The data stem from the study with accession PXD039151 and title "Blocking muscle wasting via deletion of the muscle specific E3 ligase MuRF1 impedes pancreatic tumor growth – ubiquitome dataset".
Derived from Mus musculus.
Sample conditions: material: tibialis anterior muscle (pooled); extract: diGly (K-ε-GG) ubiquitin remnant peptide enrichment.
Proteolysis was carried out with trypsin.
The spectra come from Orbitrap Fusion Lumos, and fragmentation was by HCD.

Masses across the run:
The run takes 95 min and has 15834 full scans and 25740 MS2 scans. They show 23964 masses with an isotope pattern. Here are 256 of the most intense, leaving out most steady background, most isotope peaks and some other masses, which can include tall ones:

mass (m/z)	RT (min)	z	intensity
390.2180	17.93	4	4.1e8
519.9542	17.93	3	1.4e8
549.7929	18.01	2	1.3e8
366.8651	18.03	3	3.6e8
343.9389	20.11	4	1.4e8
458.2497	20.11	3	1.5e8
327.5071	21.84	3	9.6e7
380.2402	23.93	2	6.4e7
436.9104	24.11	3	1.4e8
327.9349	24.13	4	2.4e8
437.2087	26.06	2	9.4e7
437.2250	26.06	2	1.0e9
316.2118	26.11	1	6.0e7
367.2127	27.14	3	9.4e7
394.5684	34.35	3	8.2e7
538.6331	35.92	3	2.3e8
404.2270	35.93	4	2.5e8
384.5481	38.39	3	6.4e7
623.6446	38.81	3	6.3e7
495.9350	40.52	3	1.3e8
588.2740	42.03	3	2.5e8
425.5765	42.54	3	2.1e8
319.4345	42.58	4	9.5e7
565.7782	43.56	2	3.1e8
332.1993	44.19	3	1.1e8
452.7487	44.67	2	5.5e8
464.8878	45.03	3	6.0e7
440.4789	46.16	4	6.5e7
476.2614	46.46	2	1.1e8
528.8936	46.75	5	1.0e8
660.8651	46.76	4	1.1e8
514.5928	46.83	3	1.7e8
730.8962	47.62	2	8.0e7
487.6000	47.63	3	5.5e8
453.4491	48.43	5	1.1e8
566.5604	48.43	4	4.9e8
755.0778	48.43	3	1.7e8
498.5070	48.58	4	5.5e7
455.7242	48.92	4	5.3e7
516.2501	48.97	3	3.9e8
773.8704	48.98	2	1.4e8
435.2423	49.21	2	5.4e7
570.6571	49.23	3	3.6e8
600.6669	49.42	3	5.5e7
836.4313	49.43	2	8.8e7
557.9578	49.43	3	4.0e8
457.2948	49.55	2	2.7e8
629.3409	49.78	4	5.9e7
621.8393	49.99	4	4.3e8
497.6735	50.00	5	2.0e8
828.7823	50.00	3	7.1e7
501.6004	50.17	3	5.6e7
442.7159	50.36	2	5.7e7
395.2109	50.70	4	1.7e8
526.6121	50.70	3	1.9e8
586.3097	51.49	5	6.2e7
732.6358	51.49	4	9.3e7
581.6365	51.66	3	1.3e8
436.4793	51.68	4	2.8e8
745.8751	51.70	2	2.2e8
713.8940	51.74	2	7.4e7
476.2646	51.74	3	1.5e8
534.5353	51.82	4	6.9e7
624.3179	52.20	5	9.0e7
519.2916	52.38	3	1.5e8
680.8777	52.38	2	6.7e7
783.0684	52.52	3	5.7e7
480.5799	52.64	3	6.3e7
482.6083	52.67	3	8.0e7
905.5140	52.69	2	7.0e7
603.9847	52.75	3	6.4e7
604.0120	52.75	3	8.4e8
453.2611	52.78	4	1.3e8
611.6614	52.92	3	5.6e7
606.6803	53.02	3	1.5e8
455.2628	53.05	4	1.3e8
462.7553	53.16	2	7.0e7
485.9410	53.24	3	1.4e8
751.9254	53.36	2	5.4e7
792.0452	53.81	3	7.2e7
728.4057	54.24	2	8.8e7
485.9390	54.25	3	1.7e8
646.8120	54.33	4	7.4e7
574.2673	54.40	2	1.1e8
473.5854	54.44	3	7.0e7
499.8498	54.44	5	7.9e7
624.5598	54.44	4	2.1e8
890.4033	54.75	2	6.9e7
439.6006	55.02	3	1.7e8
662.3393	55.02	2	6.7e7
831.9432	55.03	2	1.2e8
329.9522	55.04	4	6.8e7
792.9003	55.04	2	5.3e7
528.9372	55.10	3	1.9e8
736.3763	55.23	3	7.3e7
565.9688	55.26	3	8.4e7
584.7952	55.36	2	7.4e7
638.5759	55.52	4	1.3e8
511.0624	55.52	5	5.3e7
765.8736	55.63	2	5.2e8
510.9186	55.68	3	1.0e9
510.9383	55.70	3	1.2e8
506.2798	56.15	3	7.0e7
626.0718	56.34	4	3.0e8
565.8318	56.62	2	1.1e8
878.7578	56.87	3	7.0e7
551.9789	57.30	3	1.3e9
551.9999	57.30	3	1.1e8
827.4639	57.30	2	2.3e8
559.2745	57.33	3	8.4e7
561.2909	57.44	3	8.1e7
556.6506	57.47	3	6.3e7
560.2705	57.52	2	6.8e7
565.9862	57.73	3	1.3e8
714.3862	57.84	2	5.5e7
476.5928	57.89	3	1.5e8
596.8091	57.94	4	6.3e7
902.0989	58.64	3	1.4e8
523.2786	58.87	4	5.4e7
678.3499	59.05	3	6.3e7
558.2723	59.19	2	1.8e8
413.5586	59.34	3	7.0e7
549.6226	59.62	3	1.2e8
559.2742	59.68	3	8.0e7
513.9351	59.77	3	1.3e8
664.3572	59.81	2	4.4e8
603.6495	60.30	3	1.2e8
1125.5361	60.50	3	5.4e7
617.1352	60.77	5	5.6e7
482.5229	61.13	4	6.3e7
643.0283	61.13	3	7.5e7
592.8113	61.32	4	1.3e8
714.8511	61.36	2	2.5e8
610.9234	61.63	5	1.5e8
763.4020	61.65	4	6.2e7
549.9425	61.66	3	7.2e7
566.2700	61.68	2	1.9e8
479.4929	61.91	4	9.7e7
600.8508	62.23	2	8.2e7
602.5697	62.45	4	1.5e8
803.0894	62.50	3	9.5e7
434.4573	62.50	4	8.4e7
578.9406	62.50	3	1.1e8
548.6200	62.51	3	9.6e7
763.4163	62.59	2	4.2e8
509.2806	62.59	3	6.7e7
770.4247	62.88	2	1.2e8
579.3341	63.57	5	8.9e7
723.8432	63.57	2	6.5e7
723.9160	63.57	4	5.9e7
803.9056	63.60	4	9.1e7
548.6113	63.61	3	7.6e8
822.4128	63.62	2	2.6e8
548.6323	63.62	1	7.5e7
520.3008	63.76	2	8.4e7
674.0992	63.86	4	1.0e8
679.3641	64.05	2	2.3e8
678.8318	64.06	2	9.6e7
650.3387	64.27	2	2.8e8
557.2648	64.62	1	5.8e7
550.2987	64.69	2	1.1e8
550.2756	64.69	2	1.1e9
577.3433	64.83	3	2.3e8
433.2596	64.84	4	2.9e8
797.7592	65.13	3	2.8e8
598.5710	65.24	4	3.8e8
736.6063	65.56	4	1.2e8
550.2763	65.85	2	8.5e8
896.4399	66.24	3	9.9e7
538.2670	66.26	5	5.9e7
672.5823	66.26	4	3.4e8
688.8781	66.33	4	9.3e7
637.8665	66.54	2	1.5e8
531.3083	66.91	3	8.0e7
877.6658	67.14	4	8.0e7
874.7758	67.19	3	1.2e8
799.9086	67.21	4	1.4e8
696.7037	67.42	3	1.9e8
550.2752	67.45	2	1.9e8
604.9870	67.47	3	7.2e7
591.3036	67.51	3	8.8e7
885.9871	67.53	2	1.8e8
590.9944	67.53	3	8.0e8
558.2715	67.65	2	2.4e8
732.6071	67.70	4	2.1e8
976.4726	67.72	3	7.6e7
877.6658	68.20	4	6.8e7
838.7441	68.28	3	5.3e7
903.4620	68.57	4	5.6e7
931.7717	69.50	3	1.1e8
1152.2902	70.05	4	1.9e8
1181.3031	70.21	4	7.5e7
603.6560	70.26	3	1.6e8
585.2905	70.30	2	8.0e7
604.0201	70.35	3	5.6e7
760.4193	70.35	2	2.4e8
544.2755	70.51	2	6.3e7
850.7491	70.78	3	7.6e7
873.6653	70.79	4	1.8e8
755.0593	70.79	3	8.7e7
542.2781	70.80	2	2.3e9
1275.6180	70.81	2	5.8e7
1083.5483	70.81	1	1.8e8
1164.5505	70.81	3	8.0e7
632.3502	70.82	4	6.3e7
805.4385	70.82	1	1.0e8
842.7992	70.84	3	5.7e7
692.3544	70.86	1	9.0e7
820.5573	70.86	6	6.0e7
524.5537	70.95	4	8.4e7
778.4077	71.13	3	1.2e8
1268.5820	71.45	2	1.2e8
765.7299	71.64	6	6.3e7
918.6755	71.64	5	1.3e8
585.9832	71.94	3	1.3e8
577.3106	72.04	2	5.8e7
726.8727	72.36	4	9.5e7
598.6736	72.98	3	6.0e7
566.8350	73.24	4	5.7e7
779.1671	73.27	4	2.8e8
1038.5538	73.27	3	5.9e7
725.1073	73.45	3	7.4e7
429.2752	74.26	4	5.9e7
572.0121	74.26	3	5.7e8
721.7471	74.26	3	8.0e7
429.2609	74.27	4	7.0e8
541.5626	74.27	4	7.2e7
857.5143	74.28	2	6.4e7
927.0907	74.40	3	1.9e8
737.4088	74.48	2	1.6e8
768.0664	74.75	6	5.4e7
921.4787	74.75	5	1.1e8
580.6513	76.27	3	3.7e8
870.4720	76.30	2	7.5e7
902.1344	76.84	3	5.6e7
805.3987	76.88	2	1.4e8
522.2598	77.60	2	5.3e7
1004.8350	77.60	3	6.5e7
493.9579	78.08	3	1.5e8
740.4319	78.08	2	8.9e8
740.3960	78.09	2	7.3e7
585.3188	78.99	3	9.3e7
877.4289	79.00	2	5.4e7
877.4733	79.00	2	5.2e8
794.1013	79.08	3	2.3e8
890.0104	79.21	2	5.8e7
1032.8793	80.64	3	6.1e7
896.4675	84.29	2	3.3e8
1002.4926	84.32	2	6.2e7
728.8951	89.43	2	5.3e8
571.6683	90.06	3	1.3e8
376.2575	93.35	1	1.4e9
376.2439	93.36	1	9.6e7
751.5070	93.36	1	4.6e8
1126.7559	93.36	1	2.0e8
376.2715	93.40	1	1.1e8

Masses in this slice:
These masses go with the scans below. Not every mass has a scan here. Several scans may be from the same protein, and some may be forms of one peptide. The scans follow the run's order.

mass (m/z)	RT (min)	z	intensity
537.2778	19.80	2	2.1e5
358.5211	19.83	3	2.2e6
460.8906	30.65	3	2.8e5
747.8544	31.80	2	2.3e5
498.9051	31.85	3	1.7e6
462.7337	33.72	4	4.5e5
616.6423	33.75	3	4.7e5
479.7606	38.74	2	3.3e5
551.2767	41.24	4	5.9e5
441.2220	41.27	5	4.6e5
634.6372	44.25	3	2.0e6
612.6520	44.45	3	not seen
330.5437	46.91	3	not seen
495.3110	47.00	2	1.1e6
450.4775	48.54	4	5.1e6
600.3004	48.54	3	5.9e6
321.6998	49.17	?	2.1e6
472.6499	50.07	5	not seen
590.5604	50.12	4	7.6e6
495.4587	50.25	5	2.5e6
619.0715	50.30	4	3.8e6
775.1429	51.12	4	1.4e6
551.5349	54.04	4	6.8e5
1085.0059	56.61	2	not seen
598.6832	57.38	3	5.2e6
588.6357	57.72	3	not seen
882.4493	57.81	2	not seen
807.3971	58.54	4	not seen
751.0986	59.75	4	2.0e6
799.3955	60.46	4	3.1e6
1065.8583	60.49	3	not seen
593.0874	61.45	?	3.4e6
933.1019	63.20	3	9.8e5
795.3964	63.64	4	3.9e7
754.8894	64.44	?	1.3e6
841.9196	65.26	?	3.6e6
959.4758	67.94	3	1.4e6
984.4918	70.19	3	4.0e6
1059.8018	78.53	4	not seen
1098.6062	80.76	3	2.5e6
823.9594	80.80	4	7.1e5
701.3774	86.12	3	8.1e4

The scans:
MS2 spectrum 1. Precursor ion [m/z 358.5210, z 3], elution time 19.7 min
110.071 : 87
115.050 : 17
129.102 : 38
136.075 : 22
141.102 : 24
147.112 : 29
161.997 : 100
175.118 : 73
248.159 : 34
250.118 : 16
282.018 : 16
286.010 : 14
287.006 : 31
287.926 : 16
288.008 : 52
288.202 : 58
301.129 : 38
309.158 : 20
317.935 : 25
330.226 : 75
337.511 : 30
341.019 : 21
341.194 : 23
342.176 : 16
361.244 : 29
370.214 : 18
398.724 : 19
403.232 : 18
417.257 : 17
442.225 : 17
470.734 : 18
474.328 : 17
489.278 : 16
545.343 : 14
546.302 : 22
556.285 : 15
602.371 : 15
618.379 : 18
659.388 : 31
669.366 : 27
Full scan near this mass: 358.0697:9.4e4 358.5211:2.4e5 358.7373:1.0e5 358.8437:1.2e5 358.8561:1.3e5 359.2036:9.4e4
Identified fragments:
110.071 H immonium
175.118 y1
659.388 y4
136.075 Y immonium
546.302 y3
398.724 y5++
417.257 y2
250.118 a2
Peptide: NYHIEK[+114.0429]R, 99%

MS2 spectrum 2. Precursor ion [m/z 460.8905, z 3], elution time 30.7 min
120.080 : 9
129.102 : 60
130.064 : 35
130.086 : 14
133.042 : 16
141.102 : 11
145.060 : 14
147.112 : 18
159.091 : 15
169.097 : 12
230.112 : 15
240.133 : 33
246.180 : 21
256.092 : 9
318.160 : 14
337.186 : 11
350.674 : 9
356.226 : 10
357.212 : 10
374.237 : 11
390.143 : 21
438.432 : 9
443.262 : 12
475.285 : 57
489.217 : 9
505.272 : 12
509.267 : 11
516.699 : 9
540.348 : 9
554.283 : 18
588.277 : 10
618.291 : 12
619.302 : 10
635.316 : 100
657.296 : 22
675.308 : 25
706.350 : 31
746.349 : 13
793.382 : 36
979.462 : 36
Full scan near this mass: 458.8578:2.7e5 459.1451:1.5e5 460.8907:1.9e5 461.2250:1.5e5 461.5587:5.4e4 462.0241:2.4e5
Identified fragments:
635.316 y5
129.102 y1-H2O
475.285 y4
793.382 y7
979.462 y8
706.350 y6
675.308 b6
657.296 b6-H2O
390.143 internal-C[+57.0215]TQ
246.180 y2
147.112 y1
554.283 y9++
133.042 C(cam) immonium
159.091 W immonium
230.112 internal-TQ
145.060 b2
318.160 y5++
130.086 y1-NH3
746.349 b7
618.291 y5-NH3
374.237 y3
357.212 y3-NH3
356.226 y3-H2O
588.277 b5
256.092 b3-H2O
Peptide: GSEKWSAC[+57.0215]TQVK, 99%

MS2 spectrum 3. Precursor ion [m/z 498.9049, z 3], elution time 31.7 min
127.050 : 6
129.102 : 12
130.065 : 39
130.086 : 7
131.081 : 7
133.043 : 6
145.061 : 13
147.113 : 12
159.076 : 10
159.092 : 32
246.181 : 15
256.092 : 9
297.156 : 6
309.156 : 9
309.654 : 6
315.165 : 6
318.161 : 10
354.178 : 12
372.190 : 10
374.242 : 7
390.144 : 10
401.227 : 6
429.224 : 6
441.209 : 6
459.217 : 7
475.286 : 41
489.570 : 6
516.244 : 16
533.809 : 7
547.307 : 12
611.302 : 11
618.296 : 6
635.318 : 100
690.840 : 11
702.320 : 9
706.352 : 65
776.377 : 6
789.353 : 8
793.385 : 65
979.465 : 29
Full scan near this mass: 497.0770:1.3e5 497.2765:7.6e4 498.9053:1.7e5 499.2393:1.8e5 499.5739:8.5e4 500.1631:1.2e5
Compared with scan 2, this peptide measures about 114.04 Da heavier. Recurring here: that scan's y2, y3, y4, y5, y5++, y6, y7 and y8. Shifted by that mass, divided by the ion's charge: scan 2's b5 to 702.320, b6 to 789.353, y9++ to 611.302.
Identified fragments:
635.318 y5
706.352 y6
793.385 y7
475.286 y4
159.092 W immonium
979.465 y8
516.244 b4
246.181 y2
145.061 b2
354.178 internal-EK[+114.0429]-H2O
129.102 y1-H2O
147.113 y1
611.302 y9++
372.190 internal-EK[+114.0429]
159.076 internal-SA
390.144 internal-C[+57.0215]TQ
318.161 y5++
702.320 b5
309.156 y5-H2O++
256.092 b3-H2O
789.353 b6
459.217 internal-SEK[+114.0429]
374.242 y3
131.081 internal-SA-CO
130.086 y1-NH3
309.654 y5-NH3++
133.043 C(cam) immonium
618.296 y5-NH3
429.224 internal-K[+114.0429]W
401.227 internal-K[+114.0429]W-CO
127.050 b2-H2O
441.209 internal-SEK[+114.0429]-H2O
Peptide: GSEK[+114.0429]WSAC[+57.0215]TQVK, 99%

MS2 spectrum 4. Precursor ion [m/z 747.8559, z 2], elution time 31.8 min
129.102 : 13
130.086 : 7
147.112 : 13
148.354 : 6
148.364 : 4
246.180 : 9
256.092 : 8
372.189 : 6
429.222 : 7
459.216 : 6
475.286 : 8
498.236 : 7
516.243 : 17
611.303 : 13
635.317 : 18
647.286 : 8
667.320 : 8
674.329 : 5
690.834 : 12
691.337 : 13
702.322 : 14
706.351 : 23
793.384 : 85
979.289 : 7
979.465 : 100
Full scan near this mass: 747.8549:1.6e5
The same neutral mass as scan 3, in a different charge state and at about the same time. The peaks in common include that scan's y1, y2, y4, y5, y6, y7, y8 and y9++.
Identified fragments:
979.465 y8
793.384 y7
706.351 y6
635.317 y5
516.243 b4
702.322 b5
611.303 y9++
129.102 y1-H2O
147.112 y1
246.180 y2
475.286 y4
256.092 b3-H2O
429.222 internal-K[+114.0429]W
498.236 b4-H2O
130.086 y1-NH3
372.189 internal-EK[+114.0429]
459.216 internal-SEK[+114.0429]
674.329 a5
Peptide: GSEK[+114.0429]WSAC[+57.0215]TQVK, 99%

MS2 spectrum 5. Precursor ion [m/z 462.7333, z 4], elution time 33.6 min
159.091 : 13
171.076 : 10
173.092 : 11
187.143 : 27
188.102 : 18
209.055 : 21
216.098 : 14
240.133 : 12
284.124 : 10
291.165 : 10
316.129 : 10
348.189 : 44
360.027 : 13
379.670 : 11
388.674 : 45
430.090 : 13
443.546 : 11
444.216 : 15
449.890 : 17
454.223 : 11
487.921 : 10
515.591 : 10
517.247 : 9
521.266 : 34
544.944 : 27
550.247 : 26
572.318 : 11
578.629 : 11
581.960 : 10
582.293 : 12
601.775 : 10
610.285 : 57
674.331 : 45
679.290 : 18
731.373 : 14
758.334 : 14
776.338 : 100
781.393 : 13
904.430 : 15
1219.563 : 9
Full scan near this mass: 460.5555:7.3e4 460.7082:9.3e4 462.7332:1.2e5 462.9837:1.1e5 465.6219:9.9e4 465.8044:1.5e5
Identified fragments:
776.338 y8
610.285 y11++
388.674 y8++
674.331 y12++
348.189 y4
521.266 y14+++
544.944 y15+++
550.247 y6
679.290 y7
188.102 a2
449.890 y12+++
444.216 y9-NH3++
904.430 y9
758.334 y8-H2O
216.098 b2
159.091 W immonium
781.393 y14++
572.318 internal-KWEK
379.670 y8-H2O++
173.092 internal-TA
578.629 y16+++
291.165 y3
316.129 internal-WE
601.775 y11-NH3++
1219.563 y11
517.247 y10++
Peptide: NTATIKWEKPESDGGSK, 99%

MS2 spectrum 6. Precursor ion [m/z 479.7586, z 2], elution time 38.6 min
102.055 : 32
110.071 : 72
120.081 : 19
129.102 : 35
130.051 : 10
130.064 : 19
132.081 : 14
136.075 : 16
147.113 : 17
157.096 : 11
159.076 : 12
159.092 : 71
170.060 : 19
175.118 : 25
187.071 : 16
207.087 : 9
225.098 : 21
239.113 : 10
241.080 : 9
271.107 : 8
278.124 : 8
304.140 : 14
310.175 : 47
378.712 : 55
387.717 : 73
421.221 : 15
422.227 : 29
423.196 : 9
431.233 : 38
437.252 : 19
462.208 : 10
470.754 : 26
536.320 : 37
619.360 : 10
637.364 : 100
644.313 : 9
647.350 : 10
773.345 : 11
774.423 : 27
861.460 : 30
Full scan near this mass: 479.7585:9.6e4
Identified fragments:
637.364 y5
387.717 y6++
110.071 H immonium
378.712 y6-H2O++
431.233 y7++
536.320 y4
861.460 y7
422.227 y7-H2O++
774.423 y6
470.754 precursor-H2O++
175.118 y1
225.098 internal-SH
437.252 y3
136.075 Y immonium
304.140 b3-H2O
157.096 a2
239.113 internal-HT
619.360 y5-H2O
423.196 b4
207.087 internal-SH-H2O
Peptide: PSHTVYVR, 99%

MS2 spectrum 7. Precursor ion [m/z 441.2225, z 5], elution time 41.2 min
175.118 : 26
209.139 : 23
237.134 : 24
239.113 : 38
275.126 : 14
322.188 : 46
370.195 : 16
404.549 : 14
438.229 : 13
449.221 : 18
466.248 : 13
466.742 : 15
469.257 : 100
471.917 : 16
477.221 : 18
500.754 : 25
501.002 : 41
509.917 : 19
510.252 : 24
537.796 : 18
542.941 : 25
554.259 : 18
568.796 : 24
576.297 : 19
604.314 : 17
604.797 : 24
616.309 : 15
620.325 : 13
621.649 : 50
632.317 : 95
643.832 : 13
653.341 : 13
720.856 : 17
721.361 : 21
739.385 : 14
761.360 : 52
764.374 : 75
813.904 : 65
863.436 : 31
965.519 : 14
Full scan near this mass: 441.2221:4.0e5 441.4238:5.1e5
Identified fragments:
469.257 y3
632.317 y4
764.374 y12++
813.904 y13++
761.360 y5
621.649 y15+++
322.188 y2
239.113 b4++
863.436 y14++
175.118 y1
542.941 y13+++
510.252 y12+++ isotope
237.134 internal-HV
209.139 internal-HV-CO
721.361 b13++
509.917 y12+++
576.297 b5
477.221 b4
720.856 y11++
466.742 b9++
275.126 internal-HH
643.832 b12-H2O++
Peptide: TTHHVVSGLRESHEYFFR, 99%

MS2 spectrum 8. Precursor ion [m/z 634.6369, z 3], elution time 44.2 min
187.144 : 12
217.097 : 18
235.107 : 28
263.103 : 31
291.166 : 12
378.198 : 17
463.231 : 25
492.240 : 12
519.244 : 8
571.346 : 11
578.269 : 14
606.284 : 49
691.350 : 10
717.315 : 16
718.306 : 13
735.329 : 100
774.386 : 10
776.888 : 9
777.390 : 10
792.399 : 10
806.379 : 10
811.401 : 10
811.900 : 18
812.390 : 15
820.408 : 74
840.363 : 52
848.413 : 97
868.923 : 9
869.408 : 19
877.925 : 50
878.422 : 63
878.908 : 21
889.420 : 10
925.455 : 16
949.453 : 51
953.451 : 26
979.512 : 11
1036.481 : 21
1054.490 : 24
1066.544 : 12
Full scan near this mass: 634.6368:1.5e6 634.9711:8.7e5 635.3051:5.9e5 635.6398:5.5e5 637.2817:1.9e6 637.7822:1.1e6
Identified fragments:
735.329 y7
848.413 y8
820.408 y15++
878.422 y16++ isotope
840.363 b7
949.453 y9
877.925 y16++
606.284 y6
263.103 b2
235.107 a2
953.451 b8
1054.490 b9
1036.481 b9-H2O
869.408 b16-H2O++
811.900 y15-NH3++
378.198 y4
925.455 a8
717.315 y7-H2O
718.306 y7-NH3
492.240 y5
291.166 y3
777.390 y14++ isotope
811.401 y15-H2O++
806.379 b14++
868.923 y16-H2O++
776.888 y14++
519.244 b9-NH3++
Peptide: FDSGRYNLTLENNSGSK, 99%

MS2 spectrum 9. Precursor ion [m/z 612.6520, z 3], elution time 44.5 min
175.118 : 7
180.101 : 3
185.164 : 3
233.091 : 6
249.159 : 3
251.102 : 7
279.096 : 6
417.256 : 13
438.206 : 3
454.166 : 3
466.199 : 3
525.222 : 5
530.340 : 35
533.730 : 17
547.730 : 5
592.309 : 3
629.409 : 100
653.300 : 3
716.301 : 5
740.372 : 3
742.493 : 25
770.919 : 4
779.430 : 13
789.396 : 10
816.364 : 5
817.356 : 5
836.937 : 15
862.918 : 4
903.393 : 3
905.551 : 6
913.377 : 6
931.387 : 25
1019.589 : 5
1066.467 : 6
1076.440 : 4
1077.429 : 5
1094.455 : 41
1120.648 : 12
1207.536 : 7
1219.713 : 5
Identified fragments:
629.409 y4
1094.455 b10
530.340 y3
931.387 b9
742.493 y5
836.937 y14++
779.430 y13++
417.256 y2
1120.648 y8
1207.536 b11
175.118 y1
251.102 a2
279.096 b2
905.551 y6
913.377 b9-H2O
1219.713 y9
547.730 b10++
1077.429 b10-NH3
817.356 b8
716.301 b7
1019.589 y7
770.919 y13-NH3++
1076.440 b10-H2O
903.393 a9
466.199 b9++
Peptide: YDGGSHVTNYIVLK[+114.0429]R, 99%

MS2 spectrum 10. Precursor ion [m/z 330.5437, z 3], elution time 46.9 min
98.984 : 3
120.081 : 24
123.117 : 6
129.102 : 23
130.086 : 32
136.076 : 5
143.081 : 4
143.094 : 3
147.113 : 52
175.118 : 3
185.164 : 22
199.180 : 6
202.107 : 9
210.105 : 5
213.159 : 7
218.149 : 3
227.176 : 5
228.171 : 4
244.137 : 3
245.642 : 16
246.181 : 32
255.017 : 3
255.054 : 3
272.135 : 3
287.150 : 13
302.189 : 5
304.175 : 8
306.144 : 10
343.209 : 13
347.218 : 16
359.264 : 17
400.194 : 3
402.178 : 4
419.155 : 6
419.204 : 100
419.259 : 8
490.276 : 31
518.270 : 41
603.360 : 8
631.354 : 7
Identified fragments:
419.204 b3
147.113 y1
518.270 b4
130.086 y1-NH3
246.181 y2
490.276 a4
120.081 F immonium
129.102 y1-H2O
185.164 internal-VI-CO
359.264 y3
287.150 b2-NH3
603.360 a5
304.175 b2
631.354 b5
213.159 internal-VI
199.180 internal-II-CO
210.105 b3++
227.176 internal-II
402.178 b3-NH3
228.171 y2-H2O
272.135 internal-RD
Peptide: FRDVIIVK, 99%

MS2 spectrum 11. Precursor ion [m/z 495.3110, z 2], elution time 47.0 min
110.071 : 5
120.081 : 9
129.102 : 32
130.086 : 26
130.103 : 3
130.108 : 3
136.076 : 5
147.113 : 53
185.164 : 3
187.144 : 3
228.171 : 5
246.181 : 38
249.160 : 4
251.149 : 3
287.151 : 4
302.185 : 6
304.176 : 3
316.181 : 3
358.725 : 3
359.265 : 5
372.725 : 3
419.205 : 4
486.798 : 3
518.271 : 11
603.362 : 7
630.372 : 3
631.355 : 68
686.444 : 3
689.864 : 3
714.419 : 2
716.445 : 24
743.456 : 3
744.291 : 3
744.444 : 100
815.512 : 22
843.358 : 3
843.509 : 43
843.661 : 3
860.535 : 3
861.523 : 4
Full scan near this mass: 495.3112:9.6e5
Same neutral mass as scan 10, in a different charge state and at about the same time. Recurring here: scan 10's b2, b3, b4, b5, y1, y2 and y3.
Identified fragments:
744.444 b6
631.355 b5
147.113 y1
843.509 b7
246.181 y2
129.102 y1-H2O
130.086 y1-NH3
716.445 a6
815.512 a7
518.271 b4
120.081 F immonium
603.362 a5
359.265 y3
228.171 y2-H2O
419.205 b3
287.151 b2-NH3
486.798 precursor-NH3++
372.725 b6++
304.176 b2
686.444 y6
316.181 b5++
Peptide: FRDVIIVK, 99%

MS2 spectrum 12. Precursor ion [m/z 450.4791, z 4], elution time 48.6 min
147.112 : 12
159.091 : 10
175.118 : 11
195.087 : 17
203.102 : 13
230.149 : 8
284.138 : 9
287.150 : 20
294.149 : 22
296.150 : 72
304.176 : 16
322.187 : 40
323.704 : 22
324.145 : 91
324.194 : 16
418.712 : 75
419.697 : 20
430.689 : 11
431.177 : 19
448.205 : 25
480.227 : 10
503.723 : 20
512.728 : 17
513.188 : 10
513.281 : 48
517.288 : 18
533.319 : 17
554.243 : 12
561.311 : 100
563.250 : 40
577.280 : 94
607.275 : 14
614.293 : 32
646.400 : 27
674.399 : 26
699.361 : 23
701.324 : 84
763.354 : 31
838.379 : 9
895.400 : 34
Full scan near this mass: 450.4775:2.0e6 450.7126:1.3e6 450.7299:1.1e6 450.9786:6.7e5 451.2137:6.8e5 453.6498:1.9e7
Identified fragments:
561.311 b5
701.324 y5
563.250 y9++
322.187 y2
895.400 y7
614.293 y4
646.400 a6
674.399 b6
448.205 y7++
503.723 y8-H2O++
419.697 y6++
287.150 b2-NH3
512.728 y8++
195.087 internal-GH
533.319 a5
304.176 b2
554.243 y9-H2O++
175.118 y1
838.379 y6
Peptide: FRVTGLTEGHSYEFR, 99%

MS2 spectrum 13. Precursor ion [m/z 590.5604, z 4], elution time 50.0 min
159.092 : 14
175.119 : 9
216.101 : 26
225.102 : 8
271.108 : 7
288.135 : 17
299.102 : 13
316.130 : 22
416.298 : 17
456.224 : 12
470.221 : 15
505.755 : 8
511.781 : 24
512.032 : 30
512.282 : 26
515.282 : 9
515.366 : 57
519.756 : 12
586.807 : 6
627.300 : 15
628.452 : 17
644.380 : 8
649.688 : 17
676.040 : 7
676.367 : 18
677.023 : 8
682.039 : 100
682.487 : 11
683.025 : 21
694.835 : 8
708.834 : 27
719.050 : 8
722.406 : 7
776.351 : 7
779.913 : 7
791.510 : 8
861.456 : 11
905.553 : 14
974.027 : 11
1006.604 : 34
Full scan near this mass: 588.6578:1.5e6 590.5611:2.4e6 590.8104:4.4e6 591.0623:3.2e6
Identified fragments:
682.039 y18+++
515.366 y4
1006.604 y8
512.032 y18++++ isotope
512.282 y18++++ 2nd isotope
511.781 y18++++
316.130 b2
288.135 a2
416.298 y3
649.688 y17+++
628.452 y5
905.553 y7
159.092 W immonium
974.027 y17++
861.456 y15++
175.119 y1
791.510 y6
779.913 y14++
776.351 b14-NH3++
722.406 y13++
Peptide: WEPPKYDGGSHVTNYIVLKR, 99%

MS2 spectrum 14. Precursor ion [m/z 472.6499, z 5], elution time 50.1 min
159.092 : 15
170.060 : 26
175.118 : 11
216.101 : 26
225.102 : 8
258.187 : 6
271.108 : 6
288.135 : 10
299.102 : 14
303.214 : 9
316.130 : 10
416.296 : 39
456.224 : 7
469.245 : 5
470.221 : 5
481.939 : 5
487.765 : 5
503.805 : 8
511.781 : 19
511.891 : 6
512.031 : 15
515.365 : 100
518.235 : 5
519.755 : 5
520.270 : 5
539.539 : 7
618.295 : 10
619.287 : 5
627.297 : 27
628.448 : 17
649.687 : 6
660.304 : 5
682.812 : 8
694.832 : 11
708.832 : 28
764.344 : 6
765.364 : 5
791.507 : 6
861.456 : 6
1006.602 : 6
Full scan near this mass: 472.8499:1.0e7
Same neutral mass as scan 13, in a different charge state and at about the same time. The peaks in common include that scan's y1, y3, y4, y5, y6, y8, y15++ and y17+++.
Identified fragments:
515.365 y4
416.296 y3
628.448 y5
159.092 W immonium
175.118 y1
288.135 a2
316.130 b2
303.214 y2
503.805 y8++
649.687 y17+++
1006.602 y8
791.507 y6
861.456 y15++
258.187 y4++
469.245 precursor-NH3^5
481.939 y13+++
Peptide: WEPPKYDGGSHVTNYIVLKR, 99%

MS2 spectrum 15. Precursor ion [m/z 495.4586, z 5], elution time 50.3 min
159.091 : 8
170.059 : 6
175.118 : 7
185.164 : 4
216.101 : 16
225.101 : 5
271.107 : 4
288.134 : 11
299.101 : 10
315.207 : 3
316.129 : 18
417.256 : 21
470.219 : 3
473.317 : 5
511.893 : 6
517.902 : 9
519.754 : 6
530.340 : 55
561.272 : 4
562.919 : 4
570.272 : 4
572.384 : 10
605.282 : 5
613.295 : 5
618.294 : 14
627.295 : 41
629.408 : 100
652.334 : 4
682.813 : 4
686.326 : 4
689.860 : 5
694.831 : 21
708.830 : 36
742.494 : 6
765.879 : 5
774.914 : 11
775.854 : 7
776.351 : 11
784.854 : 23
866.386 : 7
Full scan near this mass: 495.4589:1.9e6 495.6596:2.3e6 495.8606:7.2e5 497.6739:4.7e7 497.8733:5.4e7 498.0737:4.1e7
Compared with scan 14, this peptide measures about 114.04 Da heavier. The peaks in common include scan 14's b2 and y1. Moved by the same mass, divided by the ion's charge: that scan's y2 to 417.256, y3 to 530.340, y4 to 629.408, y4++ to 315.207, y5 to 742.494.
Identified fragments:
629.408 y4
530.340 y3
784.854 b14++
417.256 y2
316.129 b2
776.351 b14-NH3++
288.134 a2
159.091 W immonium
866.386 b15++
175.118 y1
775.854 b14-H2O++
742.494 y5
315.207 y4++
Peptide: WEPPKYDGGSHVTNYIVLK[+114.0429]R, 90%

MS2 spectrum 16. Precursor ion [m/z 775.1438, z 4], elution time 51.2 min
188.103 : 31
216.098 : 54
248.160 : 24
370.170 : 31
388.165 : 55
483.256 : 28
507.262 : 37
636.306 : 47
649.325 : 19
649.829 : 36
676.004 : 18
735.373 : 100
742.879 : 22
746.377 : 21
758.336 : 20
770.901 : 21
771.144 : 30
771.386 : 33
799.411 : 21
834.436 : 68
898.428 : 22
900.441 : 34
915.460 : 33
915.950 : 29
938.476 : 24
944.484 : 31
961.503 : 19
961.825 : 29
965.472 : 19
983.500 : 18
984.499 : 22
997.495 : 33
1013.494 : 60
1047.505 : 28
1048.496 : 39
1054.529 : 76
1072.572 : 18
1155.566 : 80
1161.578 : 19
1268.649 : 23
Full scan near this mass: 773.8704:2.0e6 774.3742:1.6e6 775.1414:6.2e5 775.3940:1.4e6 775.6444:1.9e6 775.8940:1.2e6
Compared with scan 5, this peptide measures about 1249.64 Da heavier. Shared peaks include scan 5's b2. Shifted by that mass, divided by the ion's charge: that scan's y8++ to 1013.494 (y19++ here), y15+++ to 961.503 (y26+++ here).
Identified fragments:
735.373 y6
1155.566 y10
1054.529 y9
834.436 y7
1013.494 y19++
216.098 b2
636.306 y5
507.262 y4
649.829 b11++
900.441 y17++
915.460 b17++
997.495 y8
188.103 a2
944.484 b8
370.170 b4-H2O
483.256 b5-H2O
248.160 y2
1268.649 y11
984.499 b27+++
770.901 y14++
799.411 y15++
961.503 y26+++
1072.572 b9
676.004 y19+++
Peptide: NTATIKWEKPESDGGSKITGYVVEMQTK, 99%

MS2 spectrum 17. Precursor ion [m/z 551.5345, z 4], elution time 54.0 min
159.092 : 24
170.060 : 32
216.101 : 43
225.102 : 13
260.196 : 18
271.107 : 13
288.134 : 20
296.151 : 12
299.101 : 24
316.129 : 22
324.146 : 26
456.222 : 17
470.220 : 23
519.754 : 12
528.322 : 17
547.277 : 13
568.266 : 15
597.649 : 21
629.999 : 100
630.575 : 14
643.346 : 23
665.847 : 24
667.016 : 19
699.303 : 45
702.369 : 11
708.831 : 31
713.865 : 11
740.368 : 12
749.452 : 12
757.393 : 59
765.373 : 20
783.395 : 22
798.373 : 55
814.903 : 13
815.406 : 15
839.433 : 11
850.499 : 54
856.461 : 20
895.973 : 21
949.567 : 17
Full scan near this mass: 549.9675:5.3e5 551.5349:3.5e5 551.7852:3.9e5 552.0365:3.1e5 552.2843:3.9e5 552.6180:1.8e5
Against scan 13, this peptide measures about 156.10 Da lighter. Recurring here: scan 13's b2. Shifted by that mass, divided by the ion's charge: scan 13's y3 to 260.196 (y2 here), y7 to 749.452 (y6 here), y8 to 850.499 (y7 here), y15++ to 783.395 (y14++ here), y17++ to 895.973 (y16++ here).
Identified fragments:
629.999 y17+++
850.499 y7
159.092 W immonium
783.395 y14++
316.129 b2
895.973 y16++
597.649 y16+++
288.134 a2
260.196 y2
949.567 y8
547.277 precursor-NH3++++
749.452 y6
Peptide: WEPPKYDGGSHVTNYIVLK, 90%
Apparently also in the isolation window: HWPFMVVNDAGRPK, 3+, precursor 551.95. Ions: b2 324.146, y5 528.322, b4 568.266, y6 643.346, b5 699.303, y7 757.393, b6 798.373, y8 856.461

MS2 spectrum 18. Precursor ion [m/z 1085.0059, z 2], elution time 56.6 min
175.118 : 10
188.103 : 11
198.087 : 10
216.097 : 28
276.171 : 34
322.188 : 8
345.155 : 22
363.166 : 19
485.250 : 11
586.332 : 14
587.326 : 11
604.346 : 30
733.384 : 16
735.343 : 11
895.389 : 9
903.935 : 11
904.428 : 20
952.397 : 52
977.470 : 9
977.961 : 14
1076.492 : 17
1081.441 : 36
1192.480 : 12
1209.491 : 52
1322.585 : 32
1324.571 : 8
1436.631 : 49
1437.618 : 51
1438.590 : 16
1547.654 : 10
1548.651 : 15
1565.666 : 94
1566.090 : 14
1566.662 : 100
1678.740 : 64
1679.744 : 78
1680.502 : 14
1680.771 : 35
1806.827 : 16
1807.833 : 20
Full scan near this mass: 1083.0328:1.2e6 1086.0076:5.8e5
Identified fragments:
1566.662 y12 isotope
1565.666 y12
1679.744 y13 isotope
1678.740 y13
952.397 y7
1209.491 y9
1436.631 y11
1081.441 y8
276.171 internal-FK
1322.585 y10
604.346 b5
216.097 b2
345.155 b3-H2O
1807.833 y14 isotope
363.166 b3
1076.492 precursor-NH3++
1806.827 y14
733.384 b6
1548.651 y12-NH3
586.332 b5-H2O
1192.480 y9-NH3
188.103 a2
587.326 b5-NH3
485.250 y3
903.935 y14++
735.343 y5
175.118 y1
1547.654 y12-H2O
198.087 b2-H2O
977.470 y15++
895.389 y6
322.188 y2
Peptide: NTFKIENLQEGC[+57.0215]SYYFR, 99%

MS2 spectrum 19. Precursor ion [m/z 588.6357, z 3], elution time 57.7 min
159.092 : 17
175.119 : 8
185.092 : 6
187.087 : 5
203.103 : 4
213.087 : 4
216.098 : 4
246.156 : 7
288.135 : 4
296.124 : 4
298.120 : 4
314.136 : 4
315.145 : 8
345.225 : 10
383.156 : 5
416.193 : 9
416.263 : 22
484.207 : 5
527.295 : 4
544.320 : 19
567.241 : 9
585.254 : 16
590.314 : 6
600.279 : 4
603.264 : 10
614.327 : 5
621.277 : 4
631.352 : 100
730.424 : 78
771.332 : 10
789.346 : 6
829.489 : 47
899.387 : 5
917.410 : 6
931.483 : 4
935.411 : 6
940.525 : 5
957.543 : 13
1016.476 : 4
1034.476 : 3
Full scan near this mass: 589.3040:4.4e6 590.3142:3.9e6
Identified fragments:
631.352 y6
730.424 y7
829.489 y8
416.263 y4
544.320 y5
159.092 W immonium
957.543 y9
345.225 y3
603.264 b6-H2O
416.193 internal-TWQ
315.145 internal-WQ
175.119 y1
246.156 y2
935.411 b8
789.346 b7-H2O
614.327 y6-NH3
940.525 y9-NH3
314.136 b3-H2O
621.277 b6
288.135 internal-TW
216.098 internal-SQ
1016.476 b9-H2O
213.087 b2-H2O
527.295 y5-NH3
203.103 a2
1034.476 b9
Peptide: ETTSTTWQVVSQAVAR, 99%

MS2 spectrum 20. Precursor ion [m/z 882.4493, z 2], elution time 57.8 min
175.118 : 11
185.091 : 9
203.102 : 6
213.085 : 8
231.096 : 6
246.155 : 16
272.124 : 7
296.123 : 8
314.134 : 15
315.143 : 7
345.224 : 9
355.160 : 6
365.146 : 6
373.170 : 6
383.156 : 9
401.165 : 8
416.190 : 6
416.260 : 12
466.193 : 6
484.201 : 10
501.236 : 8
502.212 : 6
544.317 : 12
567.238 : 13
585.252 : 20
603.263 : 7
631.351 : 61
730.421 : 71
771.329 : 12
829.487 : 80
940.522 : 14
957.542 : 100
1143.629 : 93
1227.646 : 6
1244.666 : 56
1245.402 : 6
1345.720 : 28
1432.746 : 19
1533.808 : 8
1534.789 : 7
The same neutral mass as scan 19, in a different charge state and at about the same time. The peaks in common include scan 19's y2, y3, y4, y5, y6, y7, y8 and y9.
Identified fragments:
957.542 y9
1143.629 y10
829.487 y8
730.421 y7
631.351 y6
1244.666 y11
1345.720 y12
1432.746 y13
246.155 y2
314.134 b3-H2O
940.522 y9-NH3
416.260 y4
544.317 y5
175.118 y1
345.224 y3
401.165 b4-H2O
213.085 b2-H2O
1533.808 y14
603.263 b6-H2O
315.143 internal-WQ
416.190 internal-TWQ
1227.646 y11-NH3
231.096 b2
502.212 b5-H2O
203.102 a2
Peptide: ETTSTTWQVVSQAVAR, 99%

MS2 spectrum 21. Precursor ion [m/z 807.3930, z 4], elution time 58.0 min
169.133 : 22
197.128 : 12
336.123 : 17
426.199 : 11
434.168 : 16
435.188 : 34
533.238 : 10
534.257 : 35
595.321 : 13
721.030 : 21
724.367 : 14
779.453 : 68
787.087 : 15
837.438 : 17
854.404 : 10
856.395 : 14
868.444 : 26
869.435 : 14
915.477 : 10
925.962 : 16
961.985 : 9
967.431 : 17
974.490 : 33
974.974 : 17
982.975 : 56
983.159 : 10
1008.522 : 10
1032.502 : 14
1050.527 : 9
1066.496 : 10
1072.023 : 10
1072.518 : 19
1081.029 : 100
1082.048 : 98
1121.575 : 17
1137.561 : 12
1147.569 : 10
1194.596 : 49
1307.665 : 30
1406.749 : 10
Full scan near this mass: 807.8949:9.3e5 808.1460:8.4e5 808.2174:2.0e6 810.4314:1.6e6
Identified fragments:
1081.029 y19++
982.975 y17++
1194.596 y9
534.257 b5
435.188 b4
974.490 y7
1307.665 y10
868.444 y15++
169.133 internal-VP-CO
721.030 y19+++
1072.518 y19-NH3++
1121.575 y20-H2O++
837.438 y6
967.431 b8
336.123 b3
925.962 y16++
434.168 internal-SW[+31.9898]Q
1032.502 y18++
724.367 y5
869.435 y22+++
595.321 y4
1137.561 y8
197.128 internal-VP
426.199 internal-PVND
1066.496 b9
1072.023 y19-H2O++
533.238 internal-VSW[+31.9898]Q
1406.749 y11
Peptide: STM[+15.9949]VVSW[+31.9898]QVPVNDGGSQVIGYHLEYKER, 85%

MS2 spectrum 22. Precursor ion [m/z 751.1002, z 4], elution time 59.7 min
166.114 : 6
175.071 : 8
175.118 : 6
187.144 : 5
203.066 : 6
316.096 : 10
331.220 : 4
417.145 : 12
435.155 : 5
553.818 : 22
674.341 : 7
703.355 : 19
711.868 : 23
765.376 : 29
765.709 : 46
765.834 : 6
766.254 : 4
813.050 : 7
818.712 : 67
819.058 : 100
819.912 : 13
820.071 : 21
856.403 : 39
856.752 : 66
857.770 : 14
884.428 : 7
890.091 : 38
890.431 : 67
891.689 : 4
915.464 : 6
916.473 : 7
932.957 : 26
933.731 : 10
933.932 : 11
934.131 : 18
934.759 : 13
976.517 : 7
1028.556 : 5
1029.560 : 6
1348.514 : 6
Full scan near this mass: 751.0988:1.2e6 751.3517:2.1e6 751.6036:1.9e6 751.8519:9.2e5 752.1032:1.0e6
Identified fragments:
818.712 y21+++
890.431 y23+++ isotope
765.709 y20+++ isotope
856.403 y22+++
890.091 y23+++
765.376 y20+++
932.957 y17++
711.868 y13++
553.818 y9++
703.355 y19+++
819.912 y15++
417.145 b4-H2O
316.096 b3-H2O
175.071 a2
674.341 y18+++
976.517 y8-NH3
884.428 y16++
166.114 y2++
175.118 y1
203.066 b2
435.155 b4
331.220 y2
Peptide: DSMTLC[+57.0215]WSRPETDGGSDISGYIIERR, 99%

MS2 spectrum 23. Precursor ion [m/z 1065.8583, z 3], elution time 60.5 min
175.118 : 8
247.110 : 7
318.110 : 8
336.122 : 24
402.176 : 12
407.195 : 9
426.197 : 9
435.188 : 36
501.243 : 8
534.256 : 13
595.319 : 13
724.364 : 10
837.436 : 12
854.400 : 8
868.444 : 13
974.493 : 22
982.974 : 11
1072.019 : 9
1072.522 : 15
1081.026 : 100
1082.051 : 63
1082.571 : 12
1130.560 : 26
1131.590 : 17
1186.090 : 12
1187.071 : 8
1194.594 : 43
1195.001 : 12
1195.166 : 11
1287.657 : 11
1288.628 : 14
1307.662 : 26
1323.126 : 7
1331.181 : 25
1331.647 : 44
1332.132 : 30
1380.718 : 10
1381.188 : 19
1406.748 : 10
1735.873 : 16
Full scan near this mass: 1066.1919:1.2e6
Compared with scan 21, the neutral mass is about 30.99 Da lighter. Recurring here: scan 21's y6, y7, y9, y10, y11, y15++, y17++ and y19++.
Identified fragments:
1081.026 y19++
1331.647 y23++
1194.594 y9
435.188 b4
1307.662 y10
1130.560 y20++
336.122 b3
974.493 y7
1381.188 y24++
1735.873 y15
1072.522 y19-NH3++
595.319 y4
868.444 y15++
534.256 b5
837.436 y6
1186.090 y21-H2O++
982.974 y17++
1406.748 y11
724.364 y5
1072.019 y19-H2O++
407.195 a4
426.197 internal-PVND
318.110 b3-H2O
175.118 y1
1323.126 y23-NH3++
247.110 internal-M[+15.9949]V
Peptide: STM[+15.9949]VVSWQ[+0.9840]VPVNDGGSQVIGYHLEYKER, 50%; or STM[+15.9949]VVSWQVPVNDGGSQVIGYHLEYKER at M+1, 40%
A deamidated peptide is hard to tell from a heavier isotope of the unmodified one.

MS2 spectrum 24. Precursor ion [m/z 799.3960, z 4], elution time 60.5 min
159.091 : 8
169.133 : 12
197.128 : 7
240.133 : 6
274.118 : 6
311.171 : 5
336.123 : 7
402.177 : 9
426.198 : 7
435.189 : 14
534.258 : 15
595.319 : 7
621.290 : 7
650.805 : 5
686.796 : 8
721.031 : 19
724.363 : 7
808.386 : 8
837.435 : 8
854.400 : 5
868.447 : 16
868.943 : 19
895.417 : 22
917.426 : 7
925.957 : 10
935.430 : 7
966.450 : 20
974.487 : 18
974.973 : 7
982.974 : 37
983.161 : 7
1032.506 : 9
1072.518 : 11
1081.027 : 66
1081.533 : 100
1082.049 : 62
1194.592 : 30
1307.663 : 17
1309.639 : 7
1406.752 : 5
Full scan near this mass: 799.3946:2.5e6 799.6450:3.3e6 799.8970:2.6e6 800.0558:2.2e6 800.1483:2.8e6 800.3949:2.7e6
Compared with scan 21, this peptide measures about 31.99 Da lighter. Recurring here: that scan's y10, y11, y15++, y16++, y17++, y18++, y19++ and y19+++. Moved by the same mass: scan 21's b8 to 935.430.
Identified fragments:
1081.533 y19++ isotope
1081.027 y19++
982.974 y17++
1194.592 y9
868.943 y15++ isotope
721.031 y19+++
974.487 y7
1307.663 y10
868.447 y15++
534.258 b5
435.189 b4
169.133 internal-VP-CO
1072.518 y19-NH3++
925.957 y16++
1032.506 y18++
402.177 internal-SWQ
837.435 y6
159.091 W immonium
621.290 b6
935.430 b8
426.198 internal-PVND
336.123 b3
724.363 y5
917.426 b8-H2O
595.319 y4
197.128 internal-VP
274.118 internal-SW
1406.752 y11
311.171 internal-PVN
Peptide: STM[+15.9949]VVSWQVPVNDGGSQVIGYHLEYKER, 99%

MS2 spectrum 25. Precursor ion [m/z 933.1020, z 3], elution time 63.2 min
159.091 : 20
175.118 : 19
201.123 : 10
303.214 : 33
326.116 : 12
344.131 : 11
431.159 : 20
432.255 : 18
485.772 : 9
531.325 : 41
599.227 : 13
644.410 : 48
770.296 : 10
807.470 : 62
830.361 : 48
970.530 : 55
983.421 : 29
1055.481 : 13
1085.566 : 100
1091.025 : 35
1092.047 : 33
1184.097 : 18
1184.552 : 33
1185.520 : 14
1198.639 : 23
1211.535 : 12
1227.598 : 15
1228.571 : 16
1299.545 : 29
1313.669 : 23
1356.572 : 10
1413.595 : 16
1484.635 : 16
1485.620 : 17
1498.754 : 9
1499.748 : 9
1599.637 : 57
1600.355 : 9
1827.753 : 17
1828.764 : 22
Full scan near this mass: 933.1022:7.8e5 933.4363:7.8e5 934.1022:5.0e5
Identified fragments:
1085.566 y8
807.470 y6
1599.637 b15
970.530 y7
830.361 b7
644.410 y5
531.325 y4
1091.025 y19++
303.214 y2
1299.545 b11
1198.639 y9
1313.669 y10
1828.764 b17 isotope
431.159 b4
159.091 W immonium
175.118 y1
432.255 y3
1827.753 b17
1484.635 b14
1413.595 b13
1227.598 y21++
599.227 b5-H2O
1055.481 b9
326.116 b3-H2O
344.131 b3
201.123 internal-SL
1356.572 b12
1499.748 y13 isotope
485.772 y7++
1498.754 y13
Peptide: C[+39.9949]SLSWGRPQEDGGADIDYYIVEKR, 70%

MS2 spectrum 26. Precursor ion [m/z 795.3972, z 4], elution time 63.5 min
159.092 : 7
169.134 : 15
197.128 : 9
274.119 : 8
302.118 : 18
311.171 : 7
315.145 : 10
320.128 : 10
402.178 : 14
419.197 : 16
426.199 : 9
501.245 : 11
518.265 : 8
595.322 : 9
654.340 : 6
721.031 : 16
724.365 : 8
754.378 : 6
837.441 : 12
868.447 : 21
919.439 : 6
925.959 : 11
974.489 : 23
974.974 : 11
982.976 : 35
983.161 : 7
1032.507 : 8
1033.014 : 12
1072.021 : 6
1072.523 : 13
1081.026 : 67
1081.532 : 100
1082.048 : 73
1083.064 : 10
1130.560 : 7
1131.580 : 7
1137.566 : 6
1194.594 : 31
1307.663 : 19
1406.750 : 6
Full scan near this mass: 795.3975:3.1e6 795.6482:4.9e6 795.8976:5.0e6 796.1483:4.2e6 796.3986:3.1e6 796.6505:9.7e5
Against scan 24, the neutral mass is about 16.00 Da lighter. Recurring here: scan 24's y10, y11, y15++, y16++, y17++, y18++, y19++ and y19+++. Shifted by that mass: that scan's b3 to 320.128, b4 to 419.197, b5 to 518.265, b8 to 919.439.
Identified fragments:
1081.532 y19++ isotope
1081.026 y19++
982.976 y17++
1194.594 y9
974.489 y7
868.447 y15++
1307.663 y10
302.118 b3-H2O
721.031 y19+++
419.197 b4
169.134 internal-VP-CO
402.178 internal-SWQ
1072.523 y19-NH3++
837.441 y6
1033.014 y18++ isotope
925.959 y16++
501.245 internal-VSWQ
320.128 b3
315.145 internal-WQ
426.199 internal-PVND
197.128 internal-VP
595.322 y4
1032.507 y18++
724.365 y5
518.265 b5
274.119 internal-SW
159.092 W immonium
1130.560 y20++
311.171 internal-PVN
1072.021 y19-H2O++
654.340 y10++
1137.566 y8
1406.750 y11
919.439 b8
Peptide: STMVVSWQVPVNDGGSQVIGYHLEYKER, 99%

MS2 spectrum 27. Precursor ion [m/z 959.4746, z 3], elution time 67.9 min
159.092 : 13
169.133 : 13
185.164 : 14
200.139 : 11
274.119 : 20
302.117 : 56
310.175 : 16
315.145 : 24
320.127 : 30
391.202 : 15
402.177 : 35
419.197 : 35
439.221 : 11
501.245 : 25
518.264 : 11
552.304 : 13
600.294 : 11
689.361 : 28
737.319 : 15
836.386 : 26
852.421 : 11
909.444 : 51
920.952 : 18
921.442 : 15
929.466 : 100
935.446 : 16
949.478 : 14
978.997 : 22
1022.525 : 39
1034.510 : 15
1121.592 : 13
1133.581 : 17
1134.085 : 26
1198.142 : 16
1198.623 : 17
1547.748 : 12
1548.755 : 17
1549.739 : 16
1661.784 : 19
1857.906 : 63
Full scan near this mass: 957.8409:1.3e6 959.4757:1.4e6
Identified fragments:
929.466 y17-H2O++
1857.906 y17-H2O
302.117 b3-H2O
909.444 y7
1022.525 y8
419.197 b4
320.127 b3
689.361 y5
978.997 y18-H2O++
274.119 internal-SW
1661.784 y15-H2O
1548.755 y14-NH3
310.175 y2
1034.510 y19-H2O++
391.202 a4
159.092 W immonium
552.304 y4
1121.592 y9
1547.748 y14-H2O
518.264 b5
852.421 y6
439.221 y3
Peptide: STMVVSWQ[-17.0265]VPVNDGGSQVIGYHLEYK, 15%; or STMVVSWQVPVNDGGSQ[-17.0265]VIGYHLEYK, 10%; or STMVVSWQVPVN[-17.0265]DGGSQVIGYHLEYK, 10%
These differ only in where the modification sits.

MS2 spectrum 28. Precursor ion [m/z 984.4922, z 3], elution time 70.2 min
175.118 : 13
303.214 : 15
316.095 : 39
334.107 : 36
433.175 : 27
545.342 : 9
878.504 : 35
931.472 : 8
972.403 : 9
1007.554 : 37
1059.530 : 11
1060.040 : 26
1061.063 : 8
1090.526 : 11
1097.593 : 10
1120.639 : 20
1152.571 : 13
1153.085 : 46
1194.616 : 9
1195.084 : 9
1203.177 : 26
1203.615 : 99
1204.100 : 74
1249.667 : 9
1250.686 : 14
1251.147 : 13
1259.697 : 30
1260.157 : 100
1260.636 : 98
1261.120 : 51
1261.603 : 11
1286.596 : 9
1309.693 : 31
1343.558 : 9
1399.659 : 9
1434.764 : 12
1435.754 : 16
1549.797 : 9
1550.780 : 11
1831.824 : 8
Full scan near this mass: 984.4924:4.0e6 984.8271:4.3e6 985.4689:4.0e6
Identified fragments: no ion series assigned
Peptide: none found

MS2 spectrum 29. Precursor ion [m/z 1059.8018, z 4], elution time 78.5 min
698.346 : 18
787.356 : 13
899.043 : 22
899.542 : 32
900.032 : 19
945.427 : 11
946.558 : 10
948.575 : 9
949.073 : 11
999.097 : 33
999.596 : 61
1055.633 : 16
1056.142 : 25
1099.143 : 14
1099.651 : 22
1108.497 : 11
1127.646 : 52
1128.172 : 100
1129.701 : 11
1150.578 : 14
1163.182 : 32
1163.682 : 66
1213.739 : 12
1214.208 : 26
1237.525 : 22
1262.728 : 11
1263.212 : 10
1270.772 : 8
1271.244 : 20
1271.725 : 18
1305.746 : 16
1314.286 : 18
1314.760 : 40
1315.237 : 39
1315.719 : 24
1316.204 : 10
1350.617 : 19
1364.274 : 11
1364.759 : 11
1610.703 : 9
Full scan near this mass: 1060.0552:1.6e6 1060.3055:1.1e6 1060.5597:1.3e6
Identified fragments:
1163.682 y23++ isotope
999.596 y19++ isotope
999.097 y19++
1163.182 y23++
899.542 y17++ isotope
1056.142 y20++ isotope
1099.651 y21++ isotope
899.043 y17++
1237.525 b11
1350.617 b12
1305.746 y26-NH3++
1055.633 y20++
1099.143 y21++
787.356 b7
1108.497 b10
945.427 b9
949.073 y18++ isotope
946.558 y9
948.575 y18++
Peptide: EASREDVGTYELC[+57.0215]VSNTAGSITVPITVIVLDRPGPPGPIR, 90%

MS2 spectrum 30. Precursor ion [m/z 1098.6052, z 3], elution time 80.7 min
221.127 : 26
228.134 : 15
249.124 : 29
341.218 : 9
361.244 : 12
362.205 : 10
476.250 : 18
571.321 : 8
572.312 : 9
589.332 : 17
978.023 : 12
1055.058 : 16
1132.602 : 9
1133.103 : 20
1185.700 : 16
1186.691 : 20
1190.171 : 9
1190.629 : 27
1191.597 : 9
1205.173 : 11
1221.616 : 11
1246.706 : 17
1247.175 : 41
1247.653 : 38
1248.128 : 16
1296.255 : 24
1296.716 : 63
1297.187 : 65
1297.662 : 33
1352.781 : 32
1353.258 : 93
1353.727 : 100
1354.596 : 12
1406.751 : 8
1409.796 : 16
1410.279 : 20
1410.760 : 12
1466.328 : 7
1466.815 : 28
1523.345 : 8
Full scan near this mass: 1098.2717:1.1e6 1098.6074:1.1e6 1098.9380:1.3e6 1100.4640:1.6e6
Identified fragments: no ion series assigned
Peptide: no peptide assigned

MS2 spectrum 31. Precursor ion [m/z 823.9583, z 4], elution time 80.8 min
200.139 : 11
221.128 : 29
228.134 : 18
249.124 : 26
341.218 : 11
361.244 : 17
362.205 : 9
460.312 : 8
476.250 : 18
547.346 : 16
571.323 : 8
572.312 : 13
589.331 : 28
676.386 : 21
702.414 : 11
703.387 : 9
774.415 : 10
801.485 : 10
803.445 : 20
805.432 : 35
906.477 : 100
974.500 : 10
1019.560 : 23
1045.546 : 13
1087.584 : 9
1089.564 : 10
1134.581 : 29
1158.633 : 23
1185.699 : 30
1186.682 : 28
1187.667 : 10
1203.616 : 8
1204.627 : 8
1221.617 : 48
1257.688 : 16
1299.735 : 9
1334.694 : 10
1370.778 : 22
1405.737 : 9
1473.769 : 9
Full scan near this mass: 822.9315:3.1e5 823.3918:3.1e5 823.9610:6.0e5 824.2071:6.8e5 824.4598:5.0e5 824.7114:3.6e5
Identified fragments:
906.477 y8
1221.617 y11
805.432 y7
1185.699 b10
221.128 a2
1134.581 y10
589.331 b5
249.124 b2
1019.560 y9
676.386 y6
228.134 internal-IN
476.250 b4
361.244 y3
547.346 y5
1045.546 y21-H2O++
572.312 b5-NH3
341.218 internal-INI
702.414 b6
200.139 internal-IN-CO
801.485 b7
1334.694 y12
362.205 b3
1405.737 y13
1204.627 y11-H2O isotope
1203.616 y11-H2O
460.312 y4
571.323 b5-H2O
Peptide: TFINIIVLDRPGPPTGPVAISDITEESVTLK, 99%

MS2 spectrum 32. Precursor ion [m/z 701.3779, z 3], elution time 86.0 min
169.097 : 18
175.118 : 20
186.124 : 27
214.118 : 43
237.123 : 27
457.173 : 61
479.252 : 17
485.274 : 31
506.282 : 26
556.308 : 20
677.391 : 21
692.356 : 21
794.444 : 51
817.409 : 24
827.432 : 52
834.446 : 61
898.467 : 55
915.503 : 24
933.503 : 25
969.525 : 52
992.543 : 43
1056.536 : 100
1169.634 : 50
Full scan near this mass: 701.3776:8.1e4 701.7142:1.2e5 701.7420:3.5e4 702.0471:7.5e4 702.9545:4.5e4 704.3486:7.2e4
Identified fragments:
1056.536 y10
834.446 b7
898.467 y8
827.432 y7
969.525 y9
1169.634 y11
992.543 y10-CH4SO
214.118 internal-NV
186.124 internal-NV-CO
237.123 a2
933.503 b8
915.503 b8-H2O
817.409 b7-NH3
479.252 b4
Peptide: YTLTIQNVLSAASM[+15.9949]TFVVK, 90%

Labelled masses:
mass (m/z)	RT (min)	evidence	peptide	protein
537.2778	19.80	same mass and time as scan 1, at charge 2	NYHIEK[+114.0429]R	Ttn
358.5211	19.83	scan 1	NYHIEK[+114.0429]R	Ttn
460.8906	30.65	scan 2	GSEKWSAC[+57.0215]TQVK	Ttn
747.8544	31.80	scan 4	GSEK[+114.0429]WSAC[+57.0215]TQVK	Ttn
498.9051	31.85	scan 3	GSEK[+114.0429]WSAC[+57.0215]TQVK	Ttn
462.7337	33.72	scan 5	NTATIKWEKPESDGGSK	Ttn
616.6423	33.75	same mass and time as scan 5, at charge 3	NTATIKWEKPESDGGSK	Ttn
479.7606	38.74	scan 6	PSHTVYVR	Ttn
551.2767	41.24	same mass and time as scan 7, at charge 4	TTHHVVSGLRESHEYFFR	Ttn
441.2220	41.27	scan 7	TTHHVVSGLRESHEYFFR	Ttn
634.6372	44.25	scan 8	FDSGRYNLTLENNSGSK	Ttn
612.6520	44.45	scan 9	YDGGSHVTNYIVLK[+114.0429]R	Ttn
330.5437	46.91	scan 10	FRDVIIVK	Ttn
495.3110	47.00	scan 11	FRDVIIVK	Ttn
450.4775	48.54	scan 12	FRVTGLTEGHSYEFR	Ttn
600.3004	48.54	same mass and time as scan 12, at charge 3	FRVTGLTEGHSYEFR	Ttn
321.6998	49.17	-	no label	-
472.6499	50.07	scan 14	WEPPKYDGGSHVTNYIVLKR	Ttn
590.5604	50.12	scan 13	WEPPKYDGGSHVTNYIVLKR	Ttn
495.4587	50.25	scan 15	WEPPKYDGGSHVTNYIVLK[+114.0429]R	Ttn
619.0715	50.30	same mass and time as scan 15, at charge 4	WEPPKYDGGSHVTNYIVLK[+114.0429]R	Ttn
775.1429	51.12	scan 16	NTATIKWEKPESDGGSKITGYVVEMQTK	Ttn
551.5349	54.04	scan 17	WEPPKYDGGSHVTNYIVLK	Ttn
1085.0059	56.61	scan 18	NTFKIENLQEGC[+57.0215]SYYFR	Ttn
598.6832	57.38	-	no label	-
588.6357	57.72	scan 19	ETTSTTWQVVSQAVAR	Ttn
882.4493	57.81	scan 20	ETTSTTWQVVSQAVAR	Ttn
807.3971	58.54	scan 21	STM[+15.9949]VVSW[+31.9898]QVPVNDGGSQVIGYHLEYKER	Ttn
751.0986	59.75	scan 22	DSMTLC[+57.0215]WSRPETDGGSDISGYIIERR	Ttn
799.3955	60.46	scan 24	STM[+15.9949]VVSWQVPVNDGGSQVIGYHLEYKER	Ttn
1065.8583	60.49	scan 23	STM[+15.9949]VVSWQ[+0.9840]VPVNDGGSQVIGYHLEYKER (uncertain)	Ttn
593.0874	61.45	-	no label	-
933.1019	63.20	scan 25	C[+39.9949]SLSWGRPQEDGGADIDYYIVEKR (uncertain)	Ttn, if the peptide is right
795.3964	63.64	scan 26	STMVVSWQVPVNDGGSQVIGYHLEYKER	Ttn
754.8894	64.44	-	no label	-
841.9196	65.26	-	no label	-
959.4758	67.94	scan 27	STMVVSWQ[-17.0265]VPVNDGGSQVIGYHLEYK (only a guess)	Ttn, if the peptide is right
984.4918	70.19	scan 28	no label	-
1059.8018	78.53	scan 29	EASREDVGTYELC[+57.0215]VSNTAGSITVPITVIVLDRPGPPGPIR	Ttn
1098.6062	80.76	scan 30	no label	-
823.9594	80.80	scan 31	TFINIIVLDRPGPPTGPVAISDITEESVTLK	Ttn
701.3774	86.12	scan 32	YTLTIQNVLSAASM[+15.9949]TFVVK	Ttn

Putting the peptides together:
- Scans 1, 2, 3, 4, 5, 6, 7, 8, 9, 10, 11, 12, 13, 14, 15, 16, 17, 18, 19, 20, 21, 22, 23, 24, 26, 29, 31 and 32: 19 peptides of Titin (Ttn, A2ASS6). These scans cover residues 26750-26764, 26960-26976, 27044-27060, 27099-27138, 27245-27284, 27317-27332, 27390-27417, 27584-27591, 27786-27811, 28044-28062, 28100-28106, 28218-28235, 28271-28278 and 28349-28399 of its 35213 residues. Scans 25 and 27 may belong here too.